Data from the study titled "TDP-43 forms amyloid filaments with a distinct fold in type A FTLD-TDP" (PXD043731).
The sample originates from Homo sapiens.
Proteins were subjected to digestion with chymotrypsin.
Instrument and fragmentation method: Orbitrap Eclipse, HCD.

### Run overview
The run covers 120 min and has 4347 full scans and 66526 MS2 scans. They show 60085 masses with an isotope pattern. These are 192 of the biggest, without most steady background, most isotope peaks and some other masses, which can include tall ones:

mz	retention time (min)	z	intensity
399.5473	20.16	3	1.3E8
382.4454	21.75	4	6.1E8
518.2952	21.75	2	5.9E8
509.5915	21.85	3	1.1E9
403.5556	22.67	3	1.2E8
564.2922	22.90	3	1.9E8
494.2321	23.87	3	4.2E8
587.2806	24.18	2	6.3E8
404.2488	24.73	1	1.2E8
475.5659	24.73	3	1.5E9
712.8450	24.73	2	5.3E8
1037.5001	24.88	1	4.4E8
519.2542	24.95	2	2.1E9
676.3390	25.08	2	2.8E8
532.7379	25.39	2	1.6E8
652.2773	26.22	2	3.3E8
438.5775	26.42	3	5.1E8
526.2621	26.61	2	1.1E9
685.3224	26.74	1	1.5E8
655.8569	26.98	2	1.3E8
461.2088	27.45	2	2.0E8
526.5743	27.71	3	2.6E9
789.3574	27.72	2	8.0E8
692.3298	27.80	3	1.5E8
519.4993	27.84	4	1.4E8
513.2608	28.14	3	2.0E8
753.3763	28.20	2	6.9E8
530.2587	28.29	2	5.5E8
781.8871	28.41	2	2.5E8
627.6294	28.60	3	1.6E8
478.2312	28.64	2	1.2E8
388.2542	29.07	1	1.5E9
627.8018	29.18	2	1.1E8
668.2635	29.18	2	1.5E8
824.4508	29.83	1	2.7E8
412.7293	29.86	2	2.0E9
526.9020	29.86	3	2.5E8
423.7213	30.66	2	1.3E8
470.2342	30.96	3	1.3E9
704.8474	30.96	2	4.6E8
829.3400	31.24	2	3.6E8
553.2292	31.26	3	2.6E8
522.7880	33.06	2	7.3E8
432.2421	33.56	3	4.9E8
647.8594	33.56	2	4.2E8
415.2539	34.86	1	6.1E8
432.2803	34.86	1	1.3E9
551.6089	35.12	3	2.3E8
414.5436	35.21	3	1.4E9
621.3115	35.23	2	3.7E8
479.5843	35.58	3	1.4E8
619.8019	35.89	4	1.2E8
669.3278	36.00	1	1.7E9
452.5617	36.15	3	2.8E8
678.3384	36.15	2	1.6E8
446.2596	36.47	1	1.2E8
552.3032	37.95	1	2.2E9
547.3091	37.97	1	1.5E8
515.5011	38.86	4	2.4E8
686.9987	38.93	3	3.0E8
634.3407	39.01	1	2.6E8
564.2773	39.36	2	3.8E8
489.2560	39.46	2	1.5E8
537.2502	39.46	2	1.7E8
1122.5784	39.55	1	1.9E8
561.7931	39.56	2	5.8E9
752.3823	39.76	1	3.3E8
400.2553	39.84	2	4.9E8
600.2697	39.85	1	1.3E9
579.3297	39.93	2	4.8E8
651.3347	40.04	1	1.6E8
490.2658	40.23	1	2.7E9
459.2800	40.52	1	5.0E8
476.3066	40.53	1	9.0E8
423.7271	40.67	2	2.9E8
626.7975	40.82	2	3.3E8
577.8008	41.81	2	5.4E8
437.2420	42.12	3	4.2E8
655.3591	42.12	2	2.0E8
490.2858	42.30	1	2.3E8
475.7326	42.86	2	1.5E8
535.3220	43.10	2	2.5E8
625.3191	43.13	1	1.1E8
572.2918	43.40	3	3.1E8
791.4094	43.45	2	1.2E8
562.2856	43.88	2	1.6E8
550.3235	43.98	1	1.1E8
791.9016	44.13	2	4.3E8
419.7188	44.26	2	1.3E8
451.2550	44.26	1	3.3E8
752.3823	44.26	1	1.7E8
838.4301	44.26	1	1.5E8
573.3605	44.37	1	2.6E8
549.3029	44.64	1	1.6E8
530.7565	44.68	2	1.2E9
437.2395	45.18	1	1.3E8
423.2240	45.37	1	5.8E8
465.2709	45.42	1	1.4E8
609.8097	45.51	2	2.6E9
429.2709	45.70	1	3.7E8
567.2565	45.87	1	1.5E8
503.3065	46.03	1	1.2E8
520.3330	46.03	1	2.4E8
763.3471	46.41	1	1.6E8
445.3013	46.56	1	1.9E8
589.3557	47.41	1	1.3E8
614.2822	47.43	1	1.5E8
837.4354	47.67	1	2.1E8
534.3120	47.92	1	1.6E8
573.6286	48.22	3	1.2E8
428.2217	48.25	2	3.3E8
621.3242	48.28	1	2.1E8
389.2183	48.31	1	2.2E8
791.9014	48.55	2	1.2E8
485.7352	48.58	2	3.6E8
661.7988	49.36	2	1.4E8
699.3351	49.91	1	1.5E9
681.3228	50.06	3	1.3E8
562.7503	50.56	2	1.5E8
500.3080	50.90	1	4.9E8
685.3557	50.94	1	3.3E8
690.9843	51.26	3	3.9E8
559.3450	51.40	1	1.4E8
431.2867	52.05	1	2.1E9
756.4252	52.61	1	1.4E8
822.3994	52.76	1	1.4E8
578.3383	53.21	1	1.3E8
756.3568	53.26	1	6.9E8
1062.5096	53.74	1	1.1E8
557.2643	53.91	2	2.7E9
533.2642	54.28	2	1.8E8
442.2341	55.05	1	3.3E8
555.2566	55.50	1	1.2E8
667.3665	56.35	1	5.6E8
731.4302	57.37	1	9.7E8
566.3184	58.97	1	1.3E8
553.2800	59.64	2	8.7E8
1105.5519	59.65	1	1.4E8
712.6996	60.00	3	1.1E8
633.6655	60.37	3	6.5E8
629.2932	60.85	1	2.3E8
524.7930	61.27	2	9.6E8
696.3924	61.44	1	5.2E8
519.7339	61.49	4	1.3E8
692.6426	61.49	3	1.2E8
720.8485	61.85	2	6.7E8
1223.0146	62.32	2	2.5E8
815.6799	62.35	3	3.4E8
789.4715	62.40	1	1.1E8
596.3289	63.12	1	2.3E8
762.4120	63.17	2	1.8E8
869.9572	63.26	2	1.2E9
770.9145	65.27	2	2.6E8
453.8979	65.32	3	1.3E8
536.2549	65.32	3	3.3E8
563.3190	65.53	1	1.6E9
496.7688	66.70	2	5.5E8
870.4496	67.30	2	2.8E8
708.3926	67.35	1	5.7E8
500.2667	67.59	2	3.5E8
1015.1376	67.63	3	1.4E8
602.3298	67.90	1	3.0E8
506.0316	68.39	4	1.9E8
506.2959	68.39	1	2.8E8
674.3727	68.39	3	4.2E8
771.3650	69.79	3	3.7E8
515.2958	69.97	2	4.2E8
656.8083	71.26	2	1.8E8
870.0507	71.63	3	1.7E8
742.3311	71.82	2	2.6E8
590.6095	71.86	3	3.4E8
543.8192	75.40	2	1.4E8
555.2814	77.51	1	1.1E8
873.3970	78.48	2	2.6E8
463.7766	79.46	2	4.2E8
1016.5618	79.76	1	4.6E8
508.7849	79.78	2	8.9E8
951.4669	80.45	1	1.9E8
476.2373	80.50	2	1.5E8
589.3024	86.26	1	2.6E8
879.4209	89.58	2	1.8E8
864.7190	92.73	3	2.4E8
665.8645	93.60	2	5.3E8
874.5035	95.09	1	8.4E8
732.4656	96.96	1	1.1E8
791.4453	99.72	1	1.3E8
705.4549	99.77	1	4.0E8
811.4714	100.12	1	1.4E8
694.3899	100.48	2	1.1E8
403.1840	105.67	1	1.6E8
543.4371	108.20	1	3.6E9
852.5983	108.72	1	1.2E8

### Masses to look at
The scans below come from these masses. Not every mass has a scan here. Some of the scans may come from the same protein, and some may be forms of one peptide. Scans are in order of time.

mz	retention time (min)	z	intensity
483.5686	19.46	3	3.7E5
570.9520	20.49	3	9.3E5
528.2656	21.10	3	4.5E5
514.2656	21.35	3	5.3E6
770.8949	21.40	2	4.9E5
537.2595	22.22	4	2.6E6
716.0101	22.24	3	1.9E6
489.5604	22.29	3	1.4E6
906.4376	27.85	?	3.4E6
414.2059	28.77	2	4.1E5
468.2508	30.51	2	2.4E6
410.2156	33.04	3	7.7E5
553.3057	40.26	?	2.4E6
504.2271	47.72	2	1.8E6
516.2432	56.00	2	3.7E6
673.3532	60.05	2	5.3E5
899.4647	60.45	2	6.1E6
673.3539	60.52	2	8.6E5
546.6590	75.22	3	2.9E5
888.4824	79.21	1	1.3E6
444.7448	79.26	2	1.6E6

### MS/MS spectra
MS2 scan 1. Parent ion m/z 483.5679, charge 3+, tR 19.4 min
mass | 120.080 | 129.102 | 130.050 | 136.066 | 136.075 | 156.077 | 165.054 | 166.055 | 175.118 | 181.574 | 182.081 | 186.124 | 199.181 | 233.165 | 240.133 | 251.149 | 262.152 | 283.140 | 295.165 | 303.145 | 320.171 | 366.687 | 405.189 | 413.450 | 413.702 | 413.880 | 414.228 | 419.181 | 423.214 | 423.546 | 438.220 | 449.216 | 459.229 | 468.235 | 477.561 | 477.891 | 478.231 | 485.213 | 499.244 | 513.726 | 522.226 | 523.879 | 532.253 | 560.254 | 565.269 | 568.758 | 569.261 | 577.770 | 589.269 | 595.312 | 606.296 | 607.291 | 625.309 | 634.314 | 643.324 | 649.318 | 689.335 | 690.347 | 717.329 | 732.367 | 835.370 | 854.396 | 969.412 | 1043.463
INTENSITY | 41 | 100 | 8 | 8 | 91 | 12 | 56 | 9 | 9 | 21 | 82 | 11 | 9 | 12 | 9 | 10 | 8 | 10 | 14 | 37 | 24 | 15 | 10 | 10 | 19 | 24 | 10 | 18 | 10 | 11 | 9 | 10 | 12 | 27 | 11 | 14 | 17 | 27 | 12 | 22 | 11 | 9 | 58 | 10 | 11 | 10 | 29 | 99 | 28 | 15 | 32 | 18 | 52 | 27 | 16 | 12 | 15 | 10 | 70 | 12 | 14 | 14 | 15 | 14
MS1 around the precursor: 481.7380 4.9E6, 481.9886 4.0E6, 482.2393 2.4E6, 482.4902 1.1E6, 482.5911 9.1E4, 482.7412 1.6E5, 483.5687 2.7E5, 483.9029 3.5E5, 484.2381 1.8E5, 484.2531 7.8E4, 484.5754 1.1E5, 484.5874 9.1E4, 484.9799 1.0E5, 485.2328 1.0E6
Candidate: YRPDGQHDGKLY (confidence 99%)
Source protein: Contactin-1 (CNTN1, Q12860)
Peaks accounted for:
136.08 → Y immonium
182.08 → y1
186.12 → GK internal
295.17 → y2
303.15 → b2-NH3
320.17 → b2
366.69 → y6²⁺
419.18 → b7-NH3²⁺
459.23 → y8²⁺
477.56 → prec-H2O³⁺
477.89 → prec-NH3³⁺
485.21 → b8²⁺
513.73 → b9²⁺
532.25 → b4
565.27 → y10²⁺
568.76 → b10-H2O²⁺
569.26 → b10-NH3²⁺
577.77 → b10²⁺
589.27 → b5
595.31 → y5
625.31 → b11-H2O²⁺
634.31 → b11²⁺
643.32 → y11²⁺
689.34 → a6
717.33 → b6
732.37 → y6
854.40 → b7
969.41 → b8

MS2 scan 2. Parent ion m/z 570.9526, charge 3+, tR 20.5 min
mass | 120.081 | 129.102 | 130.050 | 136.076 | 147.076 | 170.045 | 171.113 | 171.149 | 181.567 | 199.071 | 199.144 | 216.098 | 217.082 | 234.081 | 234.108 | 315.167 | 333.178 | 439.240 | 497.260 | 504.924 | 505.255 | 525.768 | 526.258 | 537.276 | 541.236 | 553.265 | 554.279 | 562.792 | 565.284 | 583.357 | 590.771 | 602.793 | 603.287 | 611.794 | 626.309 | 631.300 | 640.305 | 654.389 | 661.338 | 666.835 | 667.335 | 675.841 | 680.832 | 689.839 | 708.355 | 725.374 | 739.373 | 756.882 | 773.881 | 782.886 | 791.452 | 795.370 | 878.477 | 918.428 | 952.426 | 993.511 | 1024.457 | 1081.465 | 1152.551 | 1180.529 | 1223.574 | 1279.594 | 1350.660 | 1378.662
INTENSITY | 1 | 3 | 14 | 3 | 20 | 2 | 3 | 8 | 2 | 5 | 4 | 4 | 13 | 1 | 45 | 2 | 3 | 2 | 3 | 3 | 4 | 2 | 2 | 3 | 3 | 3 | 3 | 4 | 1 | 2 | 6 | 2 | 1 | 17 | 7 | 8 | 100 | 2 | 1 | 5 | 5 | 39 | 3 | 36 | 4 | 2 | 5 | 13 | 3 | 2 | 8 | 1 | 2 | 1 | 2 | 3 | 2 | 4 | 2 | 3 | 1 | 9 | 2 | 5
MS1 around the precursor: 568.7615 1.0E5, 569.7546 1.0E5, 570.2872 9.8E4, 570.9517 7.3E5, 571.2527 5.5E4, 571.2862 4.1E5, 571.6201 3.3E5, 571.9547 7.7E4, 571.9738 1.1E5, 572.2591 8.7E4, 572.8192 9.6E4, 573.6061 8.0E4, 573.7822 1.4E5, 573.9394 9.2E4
Candidate: VVEVRAHSDGGDGVVSQ (confidence 99%)
Source protein: Contactin-1 (CNTN1, Q12860)
Peaks accounted for:
130.05 → y1-NH3
147.08 → y1
171.15 → a2
199.14 → b2
216.10 → y2-H2O
217.08 → y2-NH3
234.11 → y2
315.17 → y3-H2O
333.18 → y3
497.26 → b9²⁺
525.77 → b10²⁺
554.28 → b11²⁺
583.36 → b5
602.79 → b12-H2O²⁺
603.29 → b12-NH3²⁺
611.79 → b12²⁺
631.30 → b13-H2O²⁺
640.31 → b13²⁺
654.39 → b6
680.83 → b14-H2O²⁺
689.84 → b14²⁺
739.37 → b15²⁺
773.88 → b16-H2O²⁺
782.89 → b16²⁺
791.45 → b7
878.48 → b8
993.51 → b9
1279.59 → b13
1378.66 → b14

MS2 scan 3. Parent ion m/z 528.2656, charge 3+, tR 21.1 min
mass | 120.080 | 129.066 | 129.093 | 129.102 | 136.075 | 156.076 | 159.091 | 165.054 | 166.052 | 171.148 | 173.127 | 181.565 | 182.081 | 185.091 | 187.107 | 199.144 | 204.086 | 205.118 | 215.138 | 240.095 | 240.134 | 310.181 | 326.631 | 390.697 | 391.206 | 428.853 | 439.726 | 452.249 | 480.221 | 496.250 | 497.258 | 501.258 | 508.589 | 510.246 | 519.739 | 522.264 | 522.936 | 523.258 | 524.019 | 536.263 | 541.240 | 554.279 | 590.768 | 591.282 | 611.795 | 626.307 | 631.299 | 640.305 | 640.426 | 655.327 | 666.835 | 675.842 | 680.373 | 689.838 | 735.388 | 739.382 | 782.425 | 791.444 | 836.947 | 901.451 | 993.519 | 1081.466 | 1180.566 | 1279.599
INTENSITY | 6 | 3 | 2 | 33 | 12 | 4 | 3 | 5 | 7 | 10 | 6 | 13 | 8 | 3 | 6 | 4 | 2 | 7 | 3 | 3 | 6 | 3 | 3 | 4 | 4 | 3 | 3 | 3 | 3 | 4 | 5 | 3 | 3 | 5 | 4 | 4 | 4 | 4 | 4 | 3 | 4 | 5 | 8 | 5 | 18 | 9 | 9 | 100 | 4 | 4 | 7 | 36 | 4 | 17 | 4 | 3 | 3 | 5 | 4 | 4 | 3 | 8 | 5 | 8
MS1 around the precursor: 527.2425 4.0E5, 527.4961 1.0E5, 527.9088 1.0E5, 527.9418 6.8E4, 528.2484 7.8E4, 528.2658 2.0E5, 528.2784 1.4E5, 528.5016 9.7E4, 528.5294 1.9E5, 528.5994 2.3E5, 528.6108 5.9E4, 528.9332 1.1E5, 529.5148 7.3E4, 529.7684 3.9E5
Against scan 2, the neutral mass is about 128.06 Da lighter. The peaks in common include scan 2's b9, b9²⁺, b11²⁺, b12²⁺, b13, b13²⁺, b14²⁺ and b15²⁺. Shifted by that mass: scan 2's y3 to 205.12 (y2 here).
Candidate: VVEVRAHSDGGDGVVS (confidence 99%)
Source protein: Contactin-1 (CNTN1, Q12860)
Peaks accounted for:
171.15 → a2
187.11 → y2-H2O
199.14 → b2
205.12 → y2
310.18 → b3-H2O
497.26 → b9²⁺
522.26 → prec-H2O³⁺
554.28 → b11²⁺
611.80 → b12²⁺
631.30 → b13-H2O²⁺
640.31 → b13²⁺
689.84 → b14²⁺
739.38 → b15²⁺
791.44 → b7
993.52 → b9
1279.60 → b13

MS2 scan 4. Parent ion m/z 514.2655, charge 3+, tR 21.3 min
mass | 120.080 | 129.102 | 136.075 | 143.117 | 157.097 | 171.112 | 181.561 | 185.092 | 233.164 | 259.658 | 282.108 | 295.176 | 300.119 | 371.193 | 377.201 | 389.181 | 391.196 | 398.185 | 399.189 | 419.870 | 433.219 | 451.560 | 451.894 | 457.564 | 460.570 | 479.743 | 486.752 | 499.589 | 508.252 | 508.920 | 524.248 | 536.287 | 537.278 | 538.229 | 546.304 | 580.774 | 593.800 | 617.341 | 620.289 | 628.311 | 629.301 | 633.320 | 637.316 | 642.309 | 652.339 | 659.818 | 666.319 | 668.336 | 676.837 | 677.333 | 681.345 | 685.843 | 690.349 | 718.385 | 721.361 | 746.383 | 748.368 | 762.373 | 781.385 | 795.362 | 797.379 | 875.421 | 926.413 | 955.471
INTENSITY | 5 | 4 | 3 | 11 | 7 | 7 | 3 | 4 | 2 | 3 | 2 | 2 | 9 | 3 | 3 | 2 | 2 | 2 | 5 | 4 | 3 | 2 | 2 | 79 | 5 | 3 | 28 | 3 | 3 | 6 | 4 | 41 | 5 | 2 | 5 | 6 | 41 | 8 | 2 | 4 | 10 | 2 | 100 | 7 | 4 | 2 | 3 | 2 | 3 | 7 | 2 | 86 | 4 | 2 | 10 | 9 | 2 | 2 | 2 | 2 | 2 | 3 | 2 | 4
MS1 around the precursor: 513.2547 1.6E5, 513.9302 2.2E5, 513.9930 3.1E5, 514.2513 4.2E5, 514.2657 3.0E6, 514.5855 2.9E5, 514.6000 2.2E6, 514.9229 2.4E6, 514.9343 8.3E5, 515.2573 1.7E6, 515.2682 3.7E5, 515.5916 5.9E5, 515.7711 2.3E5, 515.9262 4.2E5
Candidate: VAPSDVGGGGGRNREL (confidence 90%)
Source protein: Contactin-1 (CNTN1, Q12860)
Peaks accounted for:
129.10 → VG-CO internal
143.12 → a2
157.10 → VG internal
171.11 → b2
185.09 → PS internal
282.11 → PSD-H2O internal
300.12 → PSD internal
399.19 → PSDV internal
457.56 → y14³⁺
486.75 → y10²⁺
536.29 → y11²⁺
593.80 → y12²⁺
628.31 → y13-H2O²⁺
637.32 → y13²⁺
676.84 → y14-H2O²⁺
677.33 → y14-NH3²⁺
685.84 → y14²⁺
721.36 → y15²⁺
797.38 → b10
955.47 → y10-NH3

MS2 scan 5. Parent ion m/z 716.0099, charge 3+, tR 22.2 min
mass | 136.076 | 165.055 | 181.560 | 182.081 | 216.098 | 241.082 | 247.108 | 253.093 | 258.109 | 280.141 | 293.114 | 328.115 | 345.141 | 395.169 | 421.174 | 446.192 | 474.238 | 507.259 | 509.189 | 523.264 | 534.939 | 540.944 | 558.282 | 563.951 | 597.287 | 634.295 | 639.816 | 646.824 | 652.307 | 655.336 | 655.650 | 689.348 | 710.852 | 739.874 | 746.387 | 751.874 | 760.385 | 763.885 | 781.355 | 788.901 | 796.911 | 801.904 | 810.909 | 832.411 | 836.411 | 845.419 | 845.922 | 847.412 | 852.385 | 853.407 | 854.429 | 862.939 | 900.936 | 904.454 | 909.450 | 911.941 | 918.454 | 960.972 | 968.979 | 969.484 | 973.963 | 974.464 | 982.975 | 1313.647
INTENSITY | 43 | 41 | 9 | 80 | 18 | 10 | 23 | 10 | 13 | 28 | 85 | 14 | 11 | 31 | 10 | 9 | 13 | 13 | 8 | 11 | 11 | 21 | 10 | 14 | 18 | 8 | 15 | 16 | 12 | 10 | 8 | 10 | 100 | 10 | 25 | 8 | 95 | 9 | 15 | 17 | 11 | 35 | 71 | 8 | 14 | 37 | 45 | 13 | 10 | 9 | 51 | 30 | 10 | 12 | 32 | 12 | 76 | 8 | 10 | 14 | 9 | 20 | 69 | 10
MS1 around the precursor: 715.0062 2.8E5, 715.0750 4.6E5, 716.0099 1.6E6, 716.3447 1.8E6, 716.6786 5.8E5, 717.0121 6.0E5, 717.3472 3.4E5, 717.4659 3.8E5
Candidate: AAHDKEEAANRVQVTSQEY (confidence 99%)
Source protein: Contactin-1 (CNTN1, Q12860)
Peaks accounted for:
136.08 → Y immonium
182.08 → y1
216.10 → SQ internal
253.09 → HD internal
258.11 → QE internal
280.14 → b3
293.11 → y2-H2O
345.14 → SQE internal
395.17 → b4
421.17 → y3-H2O
446.19 → TSQE internal
509.19 → y4-NH3
523.26 → b5
597.29 → b11²⁺
634.30 → b6-H2O
646.82 → b12²⁺
652.31 → b6
710.85 → b13²⁺
751.87 → b14-NH3²⁺
760.39 → b14²⁺
781.36 → b7
801.90 → b15-H2O²⁺
810.91 → b15²⁺
845.42 → b16-H2O²⁺
845.92 → b16-H2O²⁺ isotope
852.39 → b8
854.43 → b16²⁺
909.45 → b17-H2O²⁺
918.45 → b17²⁺
973.96 → b18-H2O²⁺
974.46 → b18-NH3²⁺
982.98 → b18²⁺

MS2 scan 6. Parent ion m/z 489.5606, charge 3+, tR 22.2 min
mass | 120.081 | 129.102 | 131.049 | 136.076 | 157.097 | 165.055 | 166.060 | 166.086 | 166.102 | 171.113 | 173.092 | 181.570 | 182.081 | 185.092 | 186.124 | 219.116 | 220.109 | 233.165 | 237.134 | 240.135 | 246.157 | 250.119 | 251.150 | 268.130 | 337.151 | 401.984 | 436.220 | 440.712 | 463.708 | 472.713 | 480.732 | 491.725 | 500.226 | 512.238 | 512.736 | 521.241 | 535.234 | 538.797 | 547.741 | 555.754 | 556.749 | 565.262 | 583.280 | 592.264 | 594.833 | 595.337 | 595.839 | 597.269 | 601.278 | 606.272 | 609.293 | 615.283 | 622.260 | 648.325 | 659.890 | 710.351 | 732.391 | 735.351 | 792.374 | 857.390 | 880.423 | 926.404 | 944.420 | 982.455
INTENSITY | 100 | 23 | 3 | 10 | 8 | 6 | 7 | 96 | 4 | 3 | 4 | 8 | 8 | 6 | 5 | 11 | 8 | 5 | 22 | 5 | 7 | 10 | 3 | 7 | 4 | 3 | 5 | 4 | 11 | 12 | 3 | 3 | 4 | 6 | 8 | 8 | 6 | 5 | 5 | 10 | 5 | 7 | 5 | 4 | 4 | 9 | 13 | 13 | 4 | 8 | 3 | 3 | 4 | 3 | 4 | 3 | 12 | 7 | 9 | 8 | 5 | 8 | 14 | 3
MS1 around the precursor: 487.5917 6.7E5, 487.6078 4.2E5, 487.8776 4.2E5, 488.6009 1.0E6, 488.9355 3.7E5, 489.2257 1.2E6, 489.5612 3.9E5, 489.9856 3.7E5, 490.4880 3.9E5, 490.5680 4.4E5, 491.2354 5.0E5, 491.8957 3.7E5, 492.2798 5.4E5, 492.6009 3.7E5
Candidate: VHKDETM(ox)SPSTAF at M+1 (confidence 99%)
Source protein: Contactin-1 (CNTN1, Q12860)
Peaks accounted for:
120.08 → F immonium
157.10 → SP-CO internal
166.09 → y1
173.09 → TA internal
185.09 → SP internal
219.12 → y2-H2O
237.13 → b2
463.71 → b8-H2O²⁺
472.71 → b8²⁺
512.24 → b9-H2O²⁺
512.74 → b9-NH3²⁺
521.24 → b9²⁺
555.75 → b10-H2O²⁺
592.26 → b5-NH3
606.27 → b11-H2O²⁺
609.29 → b5
615.28 → b11²⁺
710.35 → b6
857.39 → b7
880.42 → b8-CH4SO
926.40 → b8-H2O
944.42 → b8

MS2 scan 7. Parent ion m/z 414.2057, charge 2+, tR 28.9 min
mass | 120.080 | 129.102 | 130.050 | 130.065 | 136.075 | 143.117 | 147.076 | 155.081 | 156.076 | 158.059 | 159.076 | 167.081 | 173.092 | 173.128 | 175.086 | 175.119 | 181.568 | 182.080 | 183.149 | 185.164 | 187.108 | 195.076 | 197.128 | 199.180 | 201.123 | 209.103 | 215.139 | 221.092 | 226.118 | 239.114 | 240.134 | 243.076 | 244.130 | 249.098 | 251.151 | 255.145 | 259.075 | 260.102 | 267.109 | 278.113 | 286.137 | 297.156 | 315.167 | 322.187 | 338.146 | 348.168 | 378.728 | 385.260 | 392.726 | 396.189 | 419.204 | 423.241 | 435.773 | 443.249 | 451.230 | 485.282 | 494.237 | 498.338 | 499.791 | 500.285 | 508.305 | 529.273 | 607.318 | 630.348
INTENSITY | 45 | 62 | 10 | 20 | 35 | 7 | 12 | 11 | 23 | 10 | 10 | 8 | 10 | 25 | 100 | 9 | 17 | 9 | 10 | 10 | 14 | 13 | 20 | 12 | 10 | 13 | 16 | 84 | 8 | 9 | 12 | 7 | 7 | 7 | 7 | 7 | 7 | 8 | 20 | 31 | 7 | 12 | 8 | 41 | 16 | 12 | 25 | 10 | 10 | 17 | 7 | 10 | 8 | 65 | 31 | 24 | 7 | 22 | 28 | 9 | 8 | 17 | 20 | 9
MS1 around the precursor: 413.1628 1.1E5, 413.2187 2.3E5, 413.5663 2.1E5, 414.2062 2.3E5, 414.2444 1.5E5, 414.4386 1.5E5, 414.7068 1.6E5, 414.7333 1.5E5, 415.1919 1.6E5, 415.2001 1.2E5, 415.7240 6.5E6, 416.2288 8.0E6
Candidate: unidentified

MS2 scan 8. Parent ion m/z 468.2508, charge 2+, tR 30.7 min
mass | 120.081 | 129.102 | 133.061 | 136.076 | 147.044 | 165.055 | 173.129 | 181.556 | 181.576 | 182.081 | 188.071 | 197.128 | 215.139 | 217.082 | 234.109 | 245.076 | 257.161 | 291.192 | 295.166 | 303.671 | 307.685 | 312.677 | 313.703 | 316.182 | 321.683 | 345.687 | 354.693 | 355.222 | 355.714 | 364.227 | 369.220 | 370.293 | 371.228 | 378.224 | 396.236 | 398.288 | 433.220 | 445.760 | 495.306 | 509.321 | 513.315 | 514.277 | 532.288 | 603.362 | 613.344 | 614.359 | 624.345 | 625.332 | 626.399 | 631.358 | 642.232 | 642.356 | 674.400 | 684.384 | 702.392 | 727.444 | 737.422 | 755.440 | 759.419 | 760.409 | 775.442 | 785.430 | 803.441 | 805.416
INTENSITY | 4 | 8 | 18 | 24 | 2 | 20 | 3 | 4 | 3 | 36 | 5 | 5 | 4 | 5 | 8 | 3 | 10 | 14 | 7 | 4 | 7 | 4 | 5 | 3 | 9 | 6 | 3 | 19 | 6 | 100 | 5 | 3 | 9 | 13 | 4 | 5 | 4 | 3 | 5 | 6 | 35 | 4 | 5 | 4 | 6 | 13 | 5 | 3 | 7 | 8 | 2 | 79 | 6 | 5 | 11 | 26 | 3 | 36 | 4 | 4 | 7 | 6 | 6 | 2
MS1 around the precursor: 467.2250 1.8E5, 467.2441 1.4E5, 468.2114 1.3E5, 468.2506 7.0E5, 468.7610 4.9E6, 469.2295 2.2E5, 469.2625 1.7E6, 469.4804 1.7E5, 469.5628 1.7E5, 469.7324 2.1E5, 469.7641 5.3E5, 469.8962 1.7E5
Candidate: EFRVVATN (confidence 99%)
Source protein: Contactin-1 (CNTN1, Q12860) (or a close relative)
Peaks accounted for:
120.08 → F immonium
133.06 → y1
217.08 → y2-NH3
234.11 → y2
316.18 → b5²⁺
321.68 → y6-NH3²⁺
371.23 → VVAT internal
433.22 → b3
514.28 → b4-H2O
532.29 → b4
603.36 → a5
613.34 → b5-H2O
631.36 → b5
642.36 → y6-NH3
674.40 → a6
684.38 → b6-H2O
702.39 → b6
775.44 → a7
785.43 → b7-H2O
803.44 → b7

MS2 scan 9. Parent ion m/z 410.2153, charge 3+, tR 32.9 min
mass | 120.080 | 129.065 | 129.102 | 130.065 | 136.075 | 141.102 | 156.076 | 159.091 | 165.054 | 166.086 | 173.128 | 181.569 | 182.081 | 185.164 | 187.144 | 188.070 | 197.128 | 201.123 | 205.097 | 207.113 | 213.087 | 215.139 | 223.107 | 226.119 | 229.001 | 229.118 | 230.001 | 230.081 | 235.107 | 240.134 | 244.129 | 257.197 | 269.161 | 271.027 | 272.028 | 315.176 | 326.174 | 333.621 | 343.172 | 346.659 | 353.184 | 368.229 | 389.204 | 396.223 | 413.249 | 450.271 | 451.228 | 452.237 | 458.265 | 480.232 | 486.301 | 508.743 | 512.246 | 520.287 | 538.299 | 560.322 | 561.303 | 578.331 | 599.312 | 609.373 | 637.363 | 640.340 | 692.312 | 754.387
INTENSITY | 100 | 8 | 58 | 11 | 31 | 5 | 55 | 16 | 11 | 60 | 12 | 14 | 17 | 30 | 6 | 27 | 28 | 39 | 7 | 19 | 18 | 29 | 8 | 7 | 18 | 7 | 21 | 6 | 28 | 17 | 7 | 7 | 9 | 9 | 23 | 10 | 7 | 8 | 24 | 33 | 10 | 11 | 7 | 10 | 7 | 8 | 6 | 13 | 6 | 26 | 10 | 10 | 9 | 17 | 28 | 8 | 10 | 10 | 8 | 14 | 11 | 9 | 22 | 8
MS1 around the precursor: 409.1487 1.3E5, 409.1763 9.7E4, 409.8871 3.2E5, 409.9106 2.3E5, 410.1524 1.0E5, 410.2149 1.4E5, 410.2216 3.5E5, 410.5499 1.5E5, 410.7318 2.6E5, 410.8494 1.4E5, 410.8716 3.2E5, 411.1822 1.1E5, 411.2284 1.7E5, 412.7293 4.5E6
Candidate: VIDFNKENIH (confidence 99%)
Source protein: Contactin-1 (CNTN1, Q12860)
Peaks accounted for:
120.08 → F immonium
156.08 → y1
185.16 → a2
269.16 → y2
451.23 → y7²⁺
508.74 → y8²⁺
512.25 → y4
640.34 → y5
754.39 → y6

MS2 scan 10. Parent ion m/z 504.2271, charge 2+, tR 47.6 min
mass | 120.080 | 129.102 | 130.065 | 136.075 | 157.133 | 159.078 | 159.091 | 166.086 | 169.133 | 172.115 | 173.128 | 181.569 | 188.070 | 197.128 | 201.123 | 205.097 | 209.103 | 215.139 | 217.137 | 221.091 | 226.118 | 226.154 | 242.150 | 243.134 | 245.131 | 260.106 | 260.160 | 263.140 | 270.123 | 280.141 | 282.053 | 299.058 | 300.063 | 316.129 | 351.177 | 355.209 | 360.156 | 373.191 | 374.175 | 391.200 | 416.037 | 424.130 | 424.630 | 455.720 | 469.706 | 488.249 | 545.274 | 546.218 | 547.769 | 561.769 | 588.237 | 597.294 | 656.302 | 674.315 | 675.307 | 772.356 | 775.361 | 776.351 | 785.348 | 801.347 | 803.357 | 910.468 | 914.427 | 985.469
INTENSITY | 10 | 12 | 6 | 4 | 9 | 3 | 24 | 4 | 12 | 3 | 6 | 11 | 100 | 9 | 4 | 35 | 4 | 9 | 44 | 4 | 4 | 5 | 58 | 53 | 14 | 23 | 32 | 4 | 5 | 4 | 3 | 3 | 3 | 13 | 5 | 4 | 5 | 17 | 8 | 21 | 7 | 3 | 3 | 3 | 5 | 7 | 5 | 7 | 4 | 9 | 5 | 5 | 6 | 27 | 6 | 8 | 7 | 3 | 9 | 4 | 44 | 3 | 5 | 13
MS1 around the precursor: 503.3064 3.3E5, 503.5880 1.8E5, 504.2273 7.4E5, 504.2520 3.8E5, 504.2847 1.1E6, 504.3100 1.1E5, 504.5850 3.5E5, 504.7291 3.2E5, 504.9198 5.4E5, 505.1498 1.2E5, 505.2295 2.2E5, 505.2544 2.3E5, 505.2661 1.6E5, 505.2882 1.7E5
Candidate: KPFDGEEW (confidence 99%)
Source protein: Contactin-1 (CNTN1, Q12860)
Peaks accounted for:
120.08 → F immonium
159.09 → W immonium
205.10 → y1
226.15 → b2
316.13 → y2-H2O
355.21 → b3-H2O
360.16 → PFD internal
488.25 → b4
545.27 → b5
546.22 → PFDGE internal
656.30 → b6-H2O
674.32 → b6
775.36 → a7
785.35 → b7-H2O
803.36 → b7

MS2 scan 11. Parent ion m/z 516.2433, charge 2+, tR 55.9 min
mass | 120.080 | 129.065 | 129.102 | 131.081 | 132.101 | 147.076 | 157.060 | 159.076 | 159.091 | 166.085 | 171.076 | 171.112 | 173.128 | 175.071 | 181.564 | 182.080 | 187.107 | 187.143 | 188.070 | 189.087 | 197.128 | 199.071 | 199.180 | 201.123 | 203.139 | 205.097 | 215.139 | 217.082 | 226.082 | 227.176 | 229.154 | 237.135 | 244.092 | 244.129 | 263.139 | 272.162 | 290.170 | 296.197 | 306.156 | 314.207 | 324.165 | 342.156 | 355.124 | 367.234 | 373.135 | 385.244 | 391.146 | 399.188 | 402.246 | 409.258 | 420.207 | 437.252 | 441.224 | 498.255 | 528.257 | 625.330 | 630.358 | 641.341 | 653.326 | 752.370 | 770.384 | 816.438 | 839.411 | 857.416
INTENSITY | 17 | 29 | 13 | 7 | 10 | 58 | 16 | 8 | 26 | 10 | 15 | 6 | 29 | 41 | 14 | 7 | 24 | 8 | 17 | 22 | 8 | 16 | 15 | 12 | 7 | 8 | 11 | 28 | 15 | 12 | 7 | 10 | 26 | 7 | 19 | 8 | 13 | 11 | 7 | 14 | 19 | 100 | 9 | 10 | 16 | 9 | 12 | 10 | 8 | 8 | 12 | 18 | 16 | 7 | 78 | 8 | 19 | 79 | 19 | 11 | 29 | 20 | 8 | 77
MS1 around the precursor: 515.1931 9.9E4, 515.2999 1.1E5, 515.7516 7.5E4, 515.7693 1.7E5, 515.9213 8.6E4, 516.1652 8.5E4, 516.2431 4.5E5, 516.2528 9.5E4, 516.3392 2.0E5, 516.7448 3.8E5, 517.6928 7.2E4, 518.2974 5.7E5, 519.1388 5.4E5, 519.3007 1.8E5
Candidate: SSSEISVHW (confidence 99%)
Source protein: Contactin-1 (CNTN1, Q12860)
Peaks accounted for:
147.08 → a2
157.06 → b2-H2O
159.09 → W immonium
173.13 → IS-CO internal
175.07 → b2
187.11 → SV internal
189.09 → SE-CO internal
199.07 → SE-H2O internal
201.12 → IS internal
205.10 → y1
217.08 → SE internal
237.14 → VH internal
244.09 → b3-H2O
306.16 → SVH-H2O internal
324.17 → SVH internal
342.16 → y2
373.14 → b4-H2O
391.15 → b4
420.21 → y7-H2O²⁺
437.25 → ISVH internal
441.22 → y3
528.26 → y4
641.34 → y5
752.37 → y6-H2O
770.38 → y6
839.41 → y7-H2O
857.42 → y7

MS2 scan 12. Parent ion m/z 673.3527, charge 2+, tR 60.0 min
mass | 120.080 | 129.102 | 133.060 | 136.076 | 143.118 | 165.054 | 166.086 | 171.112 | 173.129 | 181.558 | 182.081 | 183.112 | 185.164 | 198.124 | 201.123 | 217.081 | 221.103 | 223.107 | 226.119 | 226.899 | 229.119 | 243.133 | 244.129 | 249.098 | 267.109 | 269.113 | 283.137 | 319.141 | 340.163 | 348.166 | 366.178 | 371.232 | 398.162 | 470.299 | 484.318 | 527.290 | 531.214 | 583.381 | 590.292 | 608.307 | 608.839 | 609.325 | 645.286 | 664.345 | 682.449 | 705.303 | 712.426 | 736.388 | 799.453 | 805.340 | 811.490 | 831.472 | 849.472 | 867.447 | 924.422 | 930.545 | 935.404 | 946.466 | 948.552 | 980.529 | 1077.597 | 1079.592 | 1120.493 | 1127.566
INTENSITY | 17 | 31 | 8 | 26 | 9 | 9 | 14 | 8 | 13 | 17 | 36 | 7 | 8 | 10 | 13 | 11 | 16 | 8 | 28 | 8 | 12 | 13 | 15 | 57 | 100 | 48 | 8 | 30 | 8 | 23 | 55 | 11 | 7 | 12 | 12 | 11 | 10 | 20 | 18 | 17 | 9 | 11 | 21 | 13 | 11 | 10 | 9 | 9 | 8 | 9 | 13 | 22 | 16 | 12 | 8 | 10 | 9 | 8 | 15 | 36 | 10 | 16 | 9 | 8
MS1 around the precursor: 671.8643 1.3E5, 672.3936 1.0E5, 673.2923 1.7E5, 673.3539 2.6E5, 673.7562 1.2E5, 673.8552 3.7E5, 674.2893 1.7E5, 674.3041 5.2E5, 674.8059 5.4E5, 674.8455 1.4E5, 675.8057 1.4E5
Candidate: EHVLEKIVESY (confidence 99%)
Source protein: Contactin-1 (CNTN1, Q12860)
Peaks accounted for:
136.08 → Y immonium
182.08 → y1
201.12 → VE-CO internal
217.08 → ES internal
229.12 → VE internal
243.13 → LE internal
249.10 → b2-H2O
267.11 → b2
269.11 → y2
348.17 → b3-H2O
366.18 → b3
371.23 → LEK internal
398.16 → y3
470.30 → VLEK internal
590.29 → b5-H2O
608.31 → b5
608.84 → y10²⁺
664.35 → prec-H2O²⁺
736.39 → b6
831.47 → b7-H2O
849.47 → b7
867.45 → y7
930.55 → b8-H2O
948.55 → b8
980.53 → y8
1077.60 → b9
1079.59 → y9

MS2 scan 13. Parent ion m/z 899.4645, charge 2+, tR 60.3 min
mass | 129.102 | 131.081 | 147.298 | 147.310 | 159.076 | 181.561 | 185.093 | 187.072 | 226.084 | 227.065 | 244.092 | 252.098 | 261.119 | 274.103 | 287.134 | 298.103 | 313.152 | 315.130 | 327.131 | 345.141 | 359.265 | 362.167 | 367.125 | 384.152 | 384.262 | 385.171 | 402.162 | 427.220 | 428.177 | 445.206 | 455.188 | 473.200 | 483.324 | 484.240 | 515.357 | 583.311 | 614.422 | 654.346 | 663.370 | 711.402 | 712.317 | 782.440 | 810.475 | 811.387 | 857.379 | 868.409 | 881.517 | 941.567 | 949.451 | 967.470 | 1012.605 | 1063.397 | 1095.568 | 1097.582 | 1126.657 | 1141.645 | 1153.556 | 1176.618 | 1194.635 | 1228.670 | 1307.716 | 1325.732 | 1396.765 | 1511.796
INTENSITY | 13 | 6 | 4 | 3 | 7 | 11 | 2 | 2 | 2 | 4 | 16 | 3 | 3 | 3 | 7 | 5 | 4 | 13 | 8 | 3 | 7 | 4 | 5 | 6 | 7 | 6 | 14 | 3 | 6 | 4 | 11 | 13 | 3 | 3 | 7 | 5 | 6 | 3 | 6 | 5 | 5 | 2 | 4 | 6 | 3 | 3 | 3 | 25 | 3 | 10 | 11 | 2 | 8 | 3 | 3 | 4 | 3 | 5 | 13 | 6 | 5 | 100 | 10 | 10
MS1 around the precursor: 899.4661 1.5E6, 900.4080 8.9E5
Candidate: SAQDAPSEAPTEVGVKVL (confidence 99%)
Source protein: Contactin-1 (CNTN1, Q12860)
Peaks accounted for:
131.08 → a2
159.08 → b2
185.09 → PS internal
187.07 → DA internal
244.09 → QD internal
287.13 → b3
315.13 → AQD internal
359.27 → y3
384.15 → b4-H2O
384.26 → VGVK internal
385.17 → APSE internal
402.16 → b4
427.22 → PTEV internal
445.21 → a5
455.19 → b5-H2O
473.20 → b5
484.24 → PTEVG internal
515.36 → y5
583.31 → PTEVGV internal
614.42 → y6
663.37 → y13²⁺
941.57 → y9
1012.61 → y10
1141.65 → y11
1228.67 → y12
1307.72 → y13-H2O
1325.73 → y13
1396.77 → y14
1511.80 → y15

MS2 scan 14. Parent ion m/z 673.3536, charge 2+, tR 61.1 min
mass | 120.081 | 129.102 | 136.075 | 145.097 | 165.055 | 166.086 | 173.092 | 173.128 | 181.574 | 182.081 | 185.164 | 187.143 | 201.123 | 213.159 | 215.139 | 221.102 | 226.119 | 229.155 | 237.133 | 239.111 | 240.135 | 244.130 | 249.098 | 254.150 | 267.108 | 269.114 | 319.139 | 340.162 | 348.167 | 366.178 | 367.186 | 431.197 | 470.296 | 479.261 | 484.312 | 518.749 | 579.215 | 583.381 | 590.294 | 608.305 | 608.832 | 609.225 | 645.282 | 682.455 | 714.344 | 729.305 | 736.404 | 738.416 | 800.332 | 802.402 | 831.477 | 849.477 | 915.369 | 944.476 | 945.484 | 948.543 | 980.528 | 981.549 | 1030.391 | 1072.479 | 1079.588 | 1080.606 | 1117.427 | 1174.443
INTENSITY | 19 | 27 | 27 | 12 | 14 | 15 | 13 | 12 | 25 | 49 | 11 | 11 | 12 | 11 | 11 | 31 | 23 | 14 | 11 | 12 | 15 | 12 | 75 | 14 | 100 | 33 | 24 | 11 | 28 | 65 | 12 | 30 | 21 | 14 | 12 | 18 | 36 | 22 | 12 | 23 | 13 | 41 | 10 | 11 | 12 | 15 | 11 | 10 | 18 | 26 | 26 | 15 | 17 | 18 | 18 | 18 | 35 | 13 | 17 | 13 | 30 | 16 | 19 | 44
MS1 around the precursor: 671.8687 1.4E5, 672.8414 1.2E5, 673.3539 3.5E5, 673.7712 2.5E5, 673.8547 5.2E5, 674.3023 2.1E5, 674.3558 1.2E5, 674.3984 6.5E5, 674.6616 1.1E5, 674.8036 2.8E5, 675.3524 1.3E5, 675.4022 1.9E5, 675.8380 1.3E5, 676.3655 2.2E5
Same precursor as scan 12. The peaks in common include scan 12's b6, b7, b8, y1, y2, y8, y9 and y10²⁺.
Candidate: EHVLEKIVESY (confidence 99%)
Source protein: Contactin-1 (CNTN1, Q12860)
Peaks accounted for:
136.08 → Y immonium
182.08 → y1
185.16 → VL-CO internal
213.16 → VL internal
237.13 → HV internal
239.11 → a2
249.10 → b2-H2O
267.11 → b2
269.11 → y2
348.17 → b3-H2O
366.18 → b3
470.30 → VLEK internal
479.26 → b4
484.31 → LEKI internal
590.29 → b5-H2O
608.31 → b5
608.83 → y10²⁺
736.40 → b6
738.42 → y6
831.48 → b7-H2O
849.48 → b7
948.54 → b8
980.53 → y8
1079.59 → y9

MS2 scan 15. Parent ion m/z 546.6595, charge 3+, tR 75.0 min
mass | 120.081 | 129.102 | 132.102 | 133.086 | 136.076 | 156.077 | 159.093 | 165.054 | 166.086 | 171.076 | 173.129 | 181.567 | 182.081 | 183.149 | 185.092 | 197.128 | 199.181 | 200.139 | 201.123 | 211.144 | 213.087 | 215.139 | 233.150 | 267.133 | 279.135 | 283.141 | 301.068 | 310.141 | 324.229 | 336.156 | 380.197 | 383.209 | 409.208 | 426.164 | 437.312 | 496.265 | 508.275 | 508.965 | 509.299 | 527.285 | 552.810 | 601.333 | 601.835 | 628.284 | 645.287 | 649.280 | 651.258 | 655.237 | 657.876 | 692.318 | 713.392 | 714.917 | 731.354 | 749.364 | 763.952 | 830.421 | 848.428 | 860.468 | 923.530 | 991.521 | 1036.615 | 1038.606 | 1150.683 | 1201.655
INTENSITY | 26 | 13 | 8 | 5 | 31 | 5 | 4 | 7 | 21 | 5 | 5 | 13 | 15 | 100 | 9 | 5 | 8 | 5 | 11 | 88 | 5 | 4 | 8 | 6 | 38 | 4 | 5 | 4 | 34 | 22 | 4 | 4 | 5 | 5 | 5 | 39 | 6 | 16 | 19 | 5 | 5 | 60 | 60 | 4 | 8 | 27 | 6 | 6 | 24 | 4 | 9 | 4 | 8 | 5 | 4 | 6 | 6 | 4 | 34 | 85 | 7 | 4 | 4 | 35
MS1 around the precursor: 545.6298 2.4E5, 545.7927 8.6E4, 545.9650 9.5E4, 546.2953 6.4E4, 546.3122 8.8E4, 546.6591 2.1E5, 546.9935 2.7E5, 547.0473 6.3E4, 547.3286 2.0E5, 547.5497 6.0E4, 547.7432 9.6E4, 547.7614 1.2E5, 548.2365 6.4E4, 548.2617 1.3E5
Candidate: IPLIPIPERTTKPY (confidence 99%)
Source protein: Contactin-1 (CNTN1, Q12860)
Peaks accounted for:
136.08 → Y immonium
182.08 → y1
183.15 → a2
211.14 → b2
279.14 → y2
324.23 → b3
437.31 → b4
496.27 → y8²⁺
508.28 → y4
508.97 → y13³⁺
509.30 → y13³⁺ isotope
552.81 → y9²⁺
601.33 → y10²⁺
601.84 → y10²⁺ isotope
657.88 → y11²⁺
713.39 → PERTTK internal
991.52 → y8
1201.66 → y10

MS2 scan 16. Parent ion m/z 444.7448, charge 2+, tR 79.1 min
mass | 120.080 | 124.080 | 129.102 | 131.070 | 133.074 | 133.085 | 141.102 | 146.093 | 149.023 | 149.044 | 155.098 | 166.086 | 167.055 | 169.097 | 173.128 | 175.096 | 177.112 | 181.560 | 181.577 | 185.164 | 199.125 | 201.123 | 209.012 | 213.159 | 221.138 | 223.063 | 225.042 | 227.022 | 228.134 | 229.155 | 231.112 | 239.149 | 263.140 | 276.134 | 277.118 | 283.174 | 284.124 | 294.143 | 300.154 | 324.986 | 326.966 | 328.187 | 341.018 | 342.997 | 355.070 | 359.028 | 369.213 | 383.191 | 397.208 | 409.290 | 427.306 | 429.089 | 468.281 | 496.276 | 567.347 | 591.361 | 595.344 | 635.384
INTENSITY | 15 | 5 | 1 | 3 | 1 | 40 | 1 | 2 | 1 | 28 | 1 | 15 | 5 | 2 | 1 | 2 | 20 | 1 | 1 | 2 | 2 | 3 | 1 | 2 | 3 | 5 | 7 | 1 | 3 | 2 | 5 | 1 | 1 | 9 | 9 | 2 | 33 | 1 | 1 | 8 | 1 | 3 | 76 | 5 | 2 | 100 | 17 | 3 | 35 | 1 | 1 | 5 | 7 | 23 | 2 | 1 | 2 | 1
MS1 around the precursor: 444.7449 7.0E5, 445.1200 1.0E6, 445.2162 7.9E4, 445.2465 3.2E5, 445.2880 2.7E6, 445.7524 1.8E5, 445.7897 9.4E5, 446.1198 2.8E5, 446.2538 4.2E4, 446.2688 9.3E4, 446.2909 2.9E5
Candidate: PADIVVQF (confidence 99%)
Source protein: Contactin-1 (CNTN1, Q12860)
Peaks accounted for:
120.08 → F immonium
141.10 → a2
166.09 → y1
169.10 → b2
276.13 → y2-H2O
277.12 → y2-NH3
284.12 → b3
294.14 → y2
300.15 → ADI internal
328.19 → DIV internal
369.21 → a4
397.21 → b4
468.28 → a5
496.28 → b5
567.35 → a6
595.34 → b6

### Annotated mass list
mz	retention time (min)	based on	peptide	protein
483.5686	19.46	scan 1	YRPDGQHDGKLY	CNTN1
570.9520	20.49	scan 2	VVEVRAHSDGGDGVVSQ	CNTN1
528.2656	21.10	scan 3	VVEVRAHSDGGDGVVS	CNTN1
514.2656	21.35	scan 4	VAPSDVGGGGGRNREL	CNTN1
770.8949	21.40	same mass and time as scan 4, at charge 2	VAPSDVGGGGGRNREL	CNTN1
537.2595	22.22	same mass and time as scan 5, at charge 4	AAHDKEEAANRVQVTSQEY	CNTN1
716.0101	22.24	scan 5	AAHDKEEAANRVQVTSQEY	CNTN1
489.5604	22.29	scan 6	VHKDETM(ox)SPSTAF at M+1	CNTN1
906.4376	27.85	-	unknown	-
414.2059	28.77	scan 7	unknown	-
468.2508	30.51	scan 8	EFRVVATN	CNTN1 (or a close relative)
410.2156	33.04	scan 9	VIDFNKENIH	CNTN1
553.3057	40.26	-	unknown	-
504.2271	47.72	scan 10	KPFDGEEW	CNTN1
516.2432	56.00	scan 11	SSSEISVHW	CNTN1
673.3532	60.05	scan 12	EHVLEKIVESY	CNTN1
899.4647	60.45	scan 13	SAQDAPSEAPTEVGVKVL	CNTN1
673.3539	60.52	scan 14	EHVLEKIVESY	CNTN1
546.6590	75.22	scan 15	IPLIPIPERTTKPY	CNTN1
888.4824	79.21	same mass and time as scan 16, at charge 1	PADIVVQF	CNTN1
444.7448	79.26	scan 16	PADIVVQF	CNTN1

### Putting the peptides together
- Scans 1, 2, 3, 4, 5, 6, 8, 9, 10, 11, 12, 13, 14, 15 and 16: 14 peptides of Contactin-1 (CNTN1, Q12860). These scans cover residues 227-248, 546-555, 678-685, 708-723, 747-754, 768-780, 803-840, 846-864, 944-955 and 973-989 of its 1018 residues. 1 of the peptides could also come from a close relative.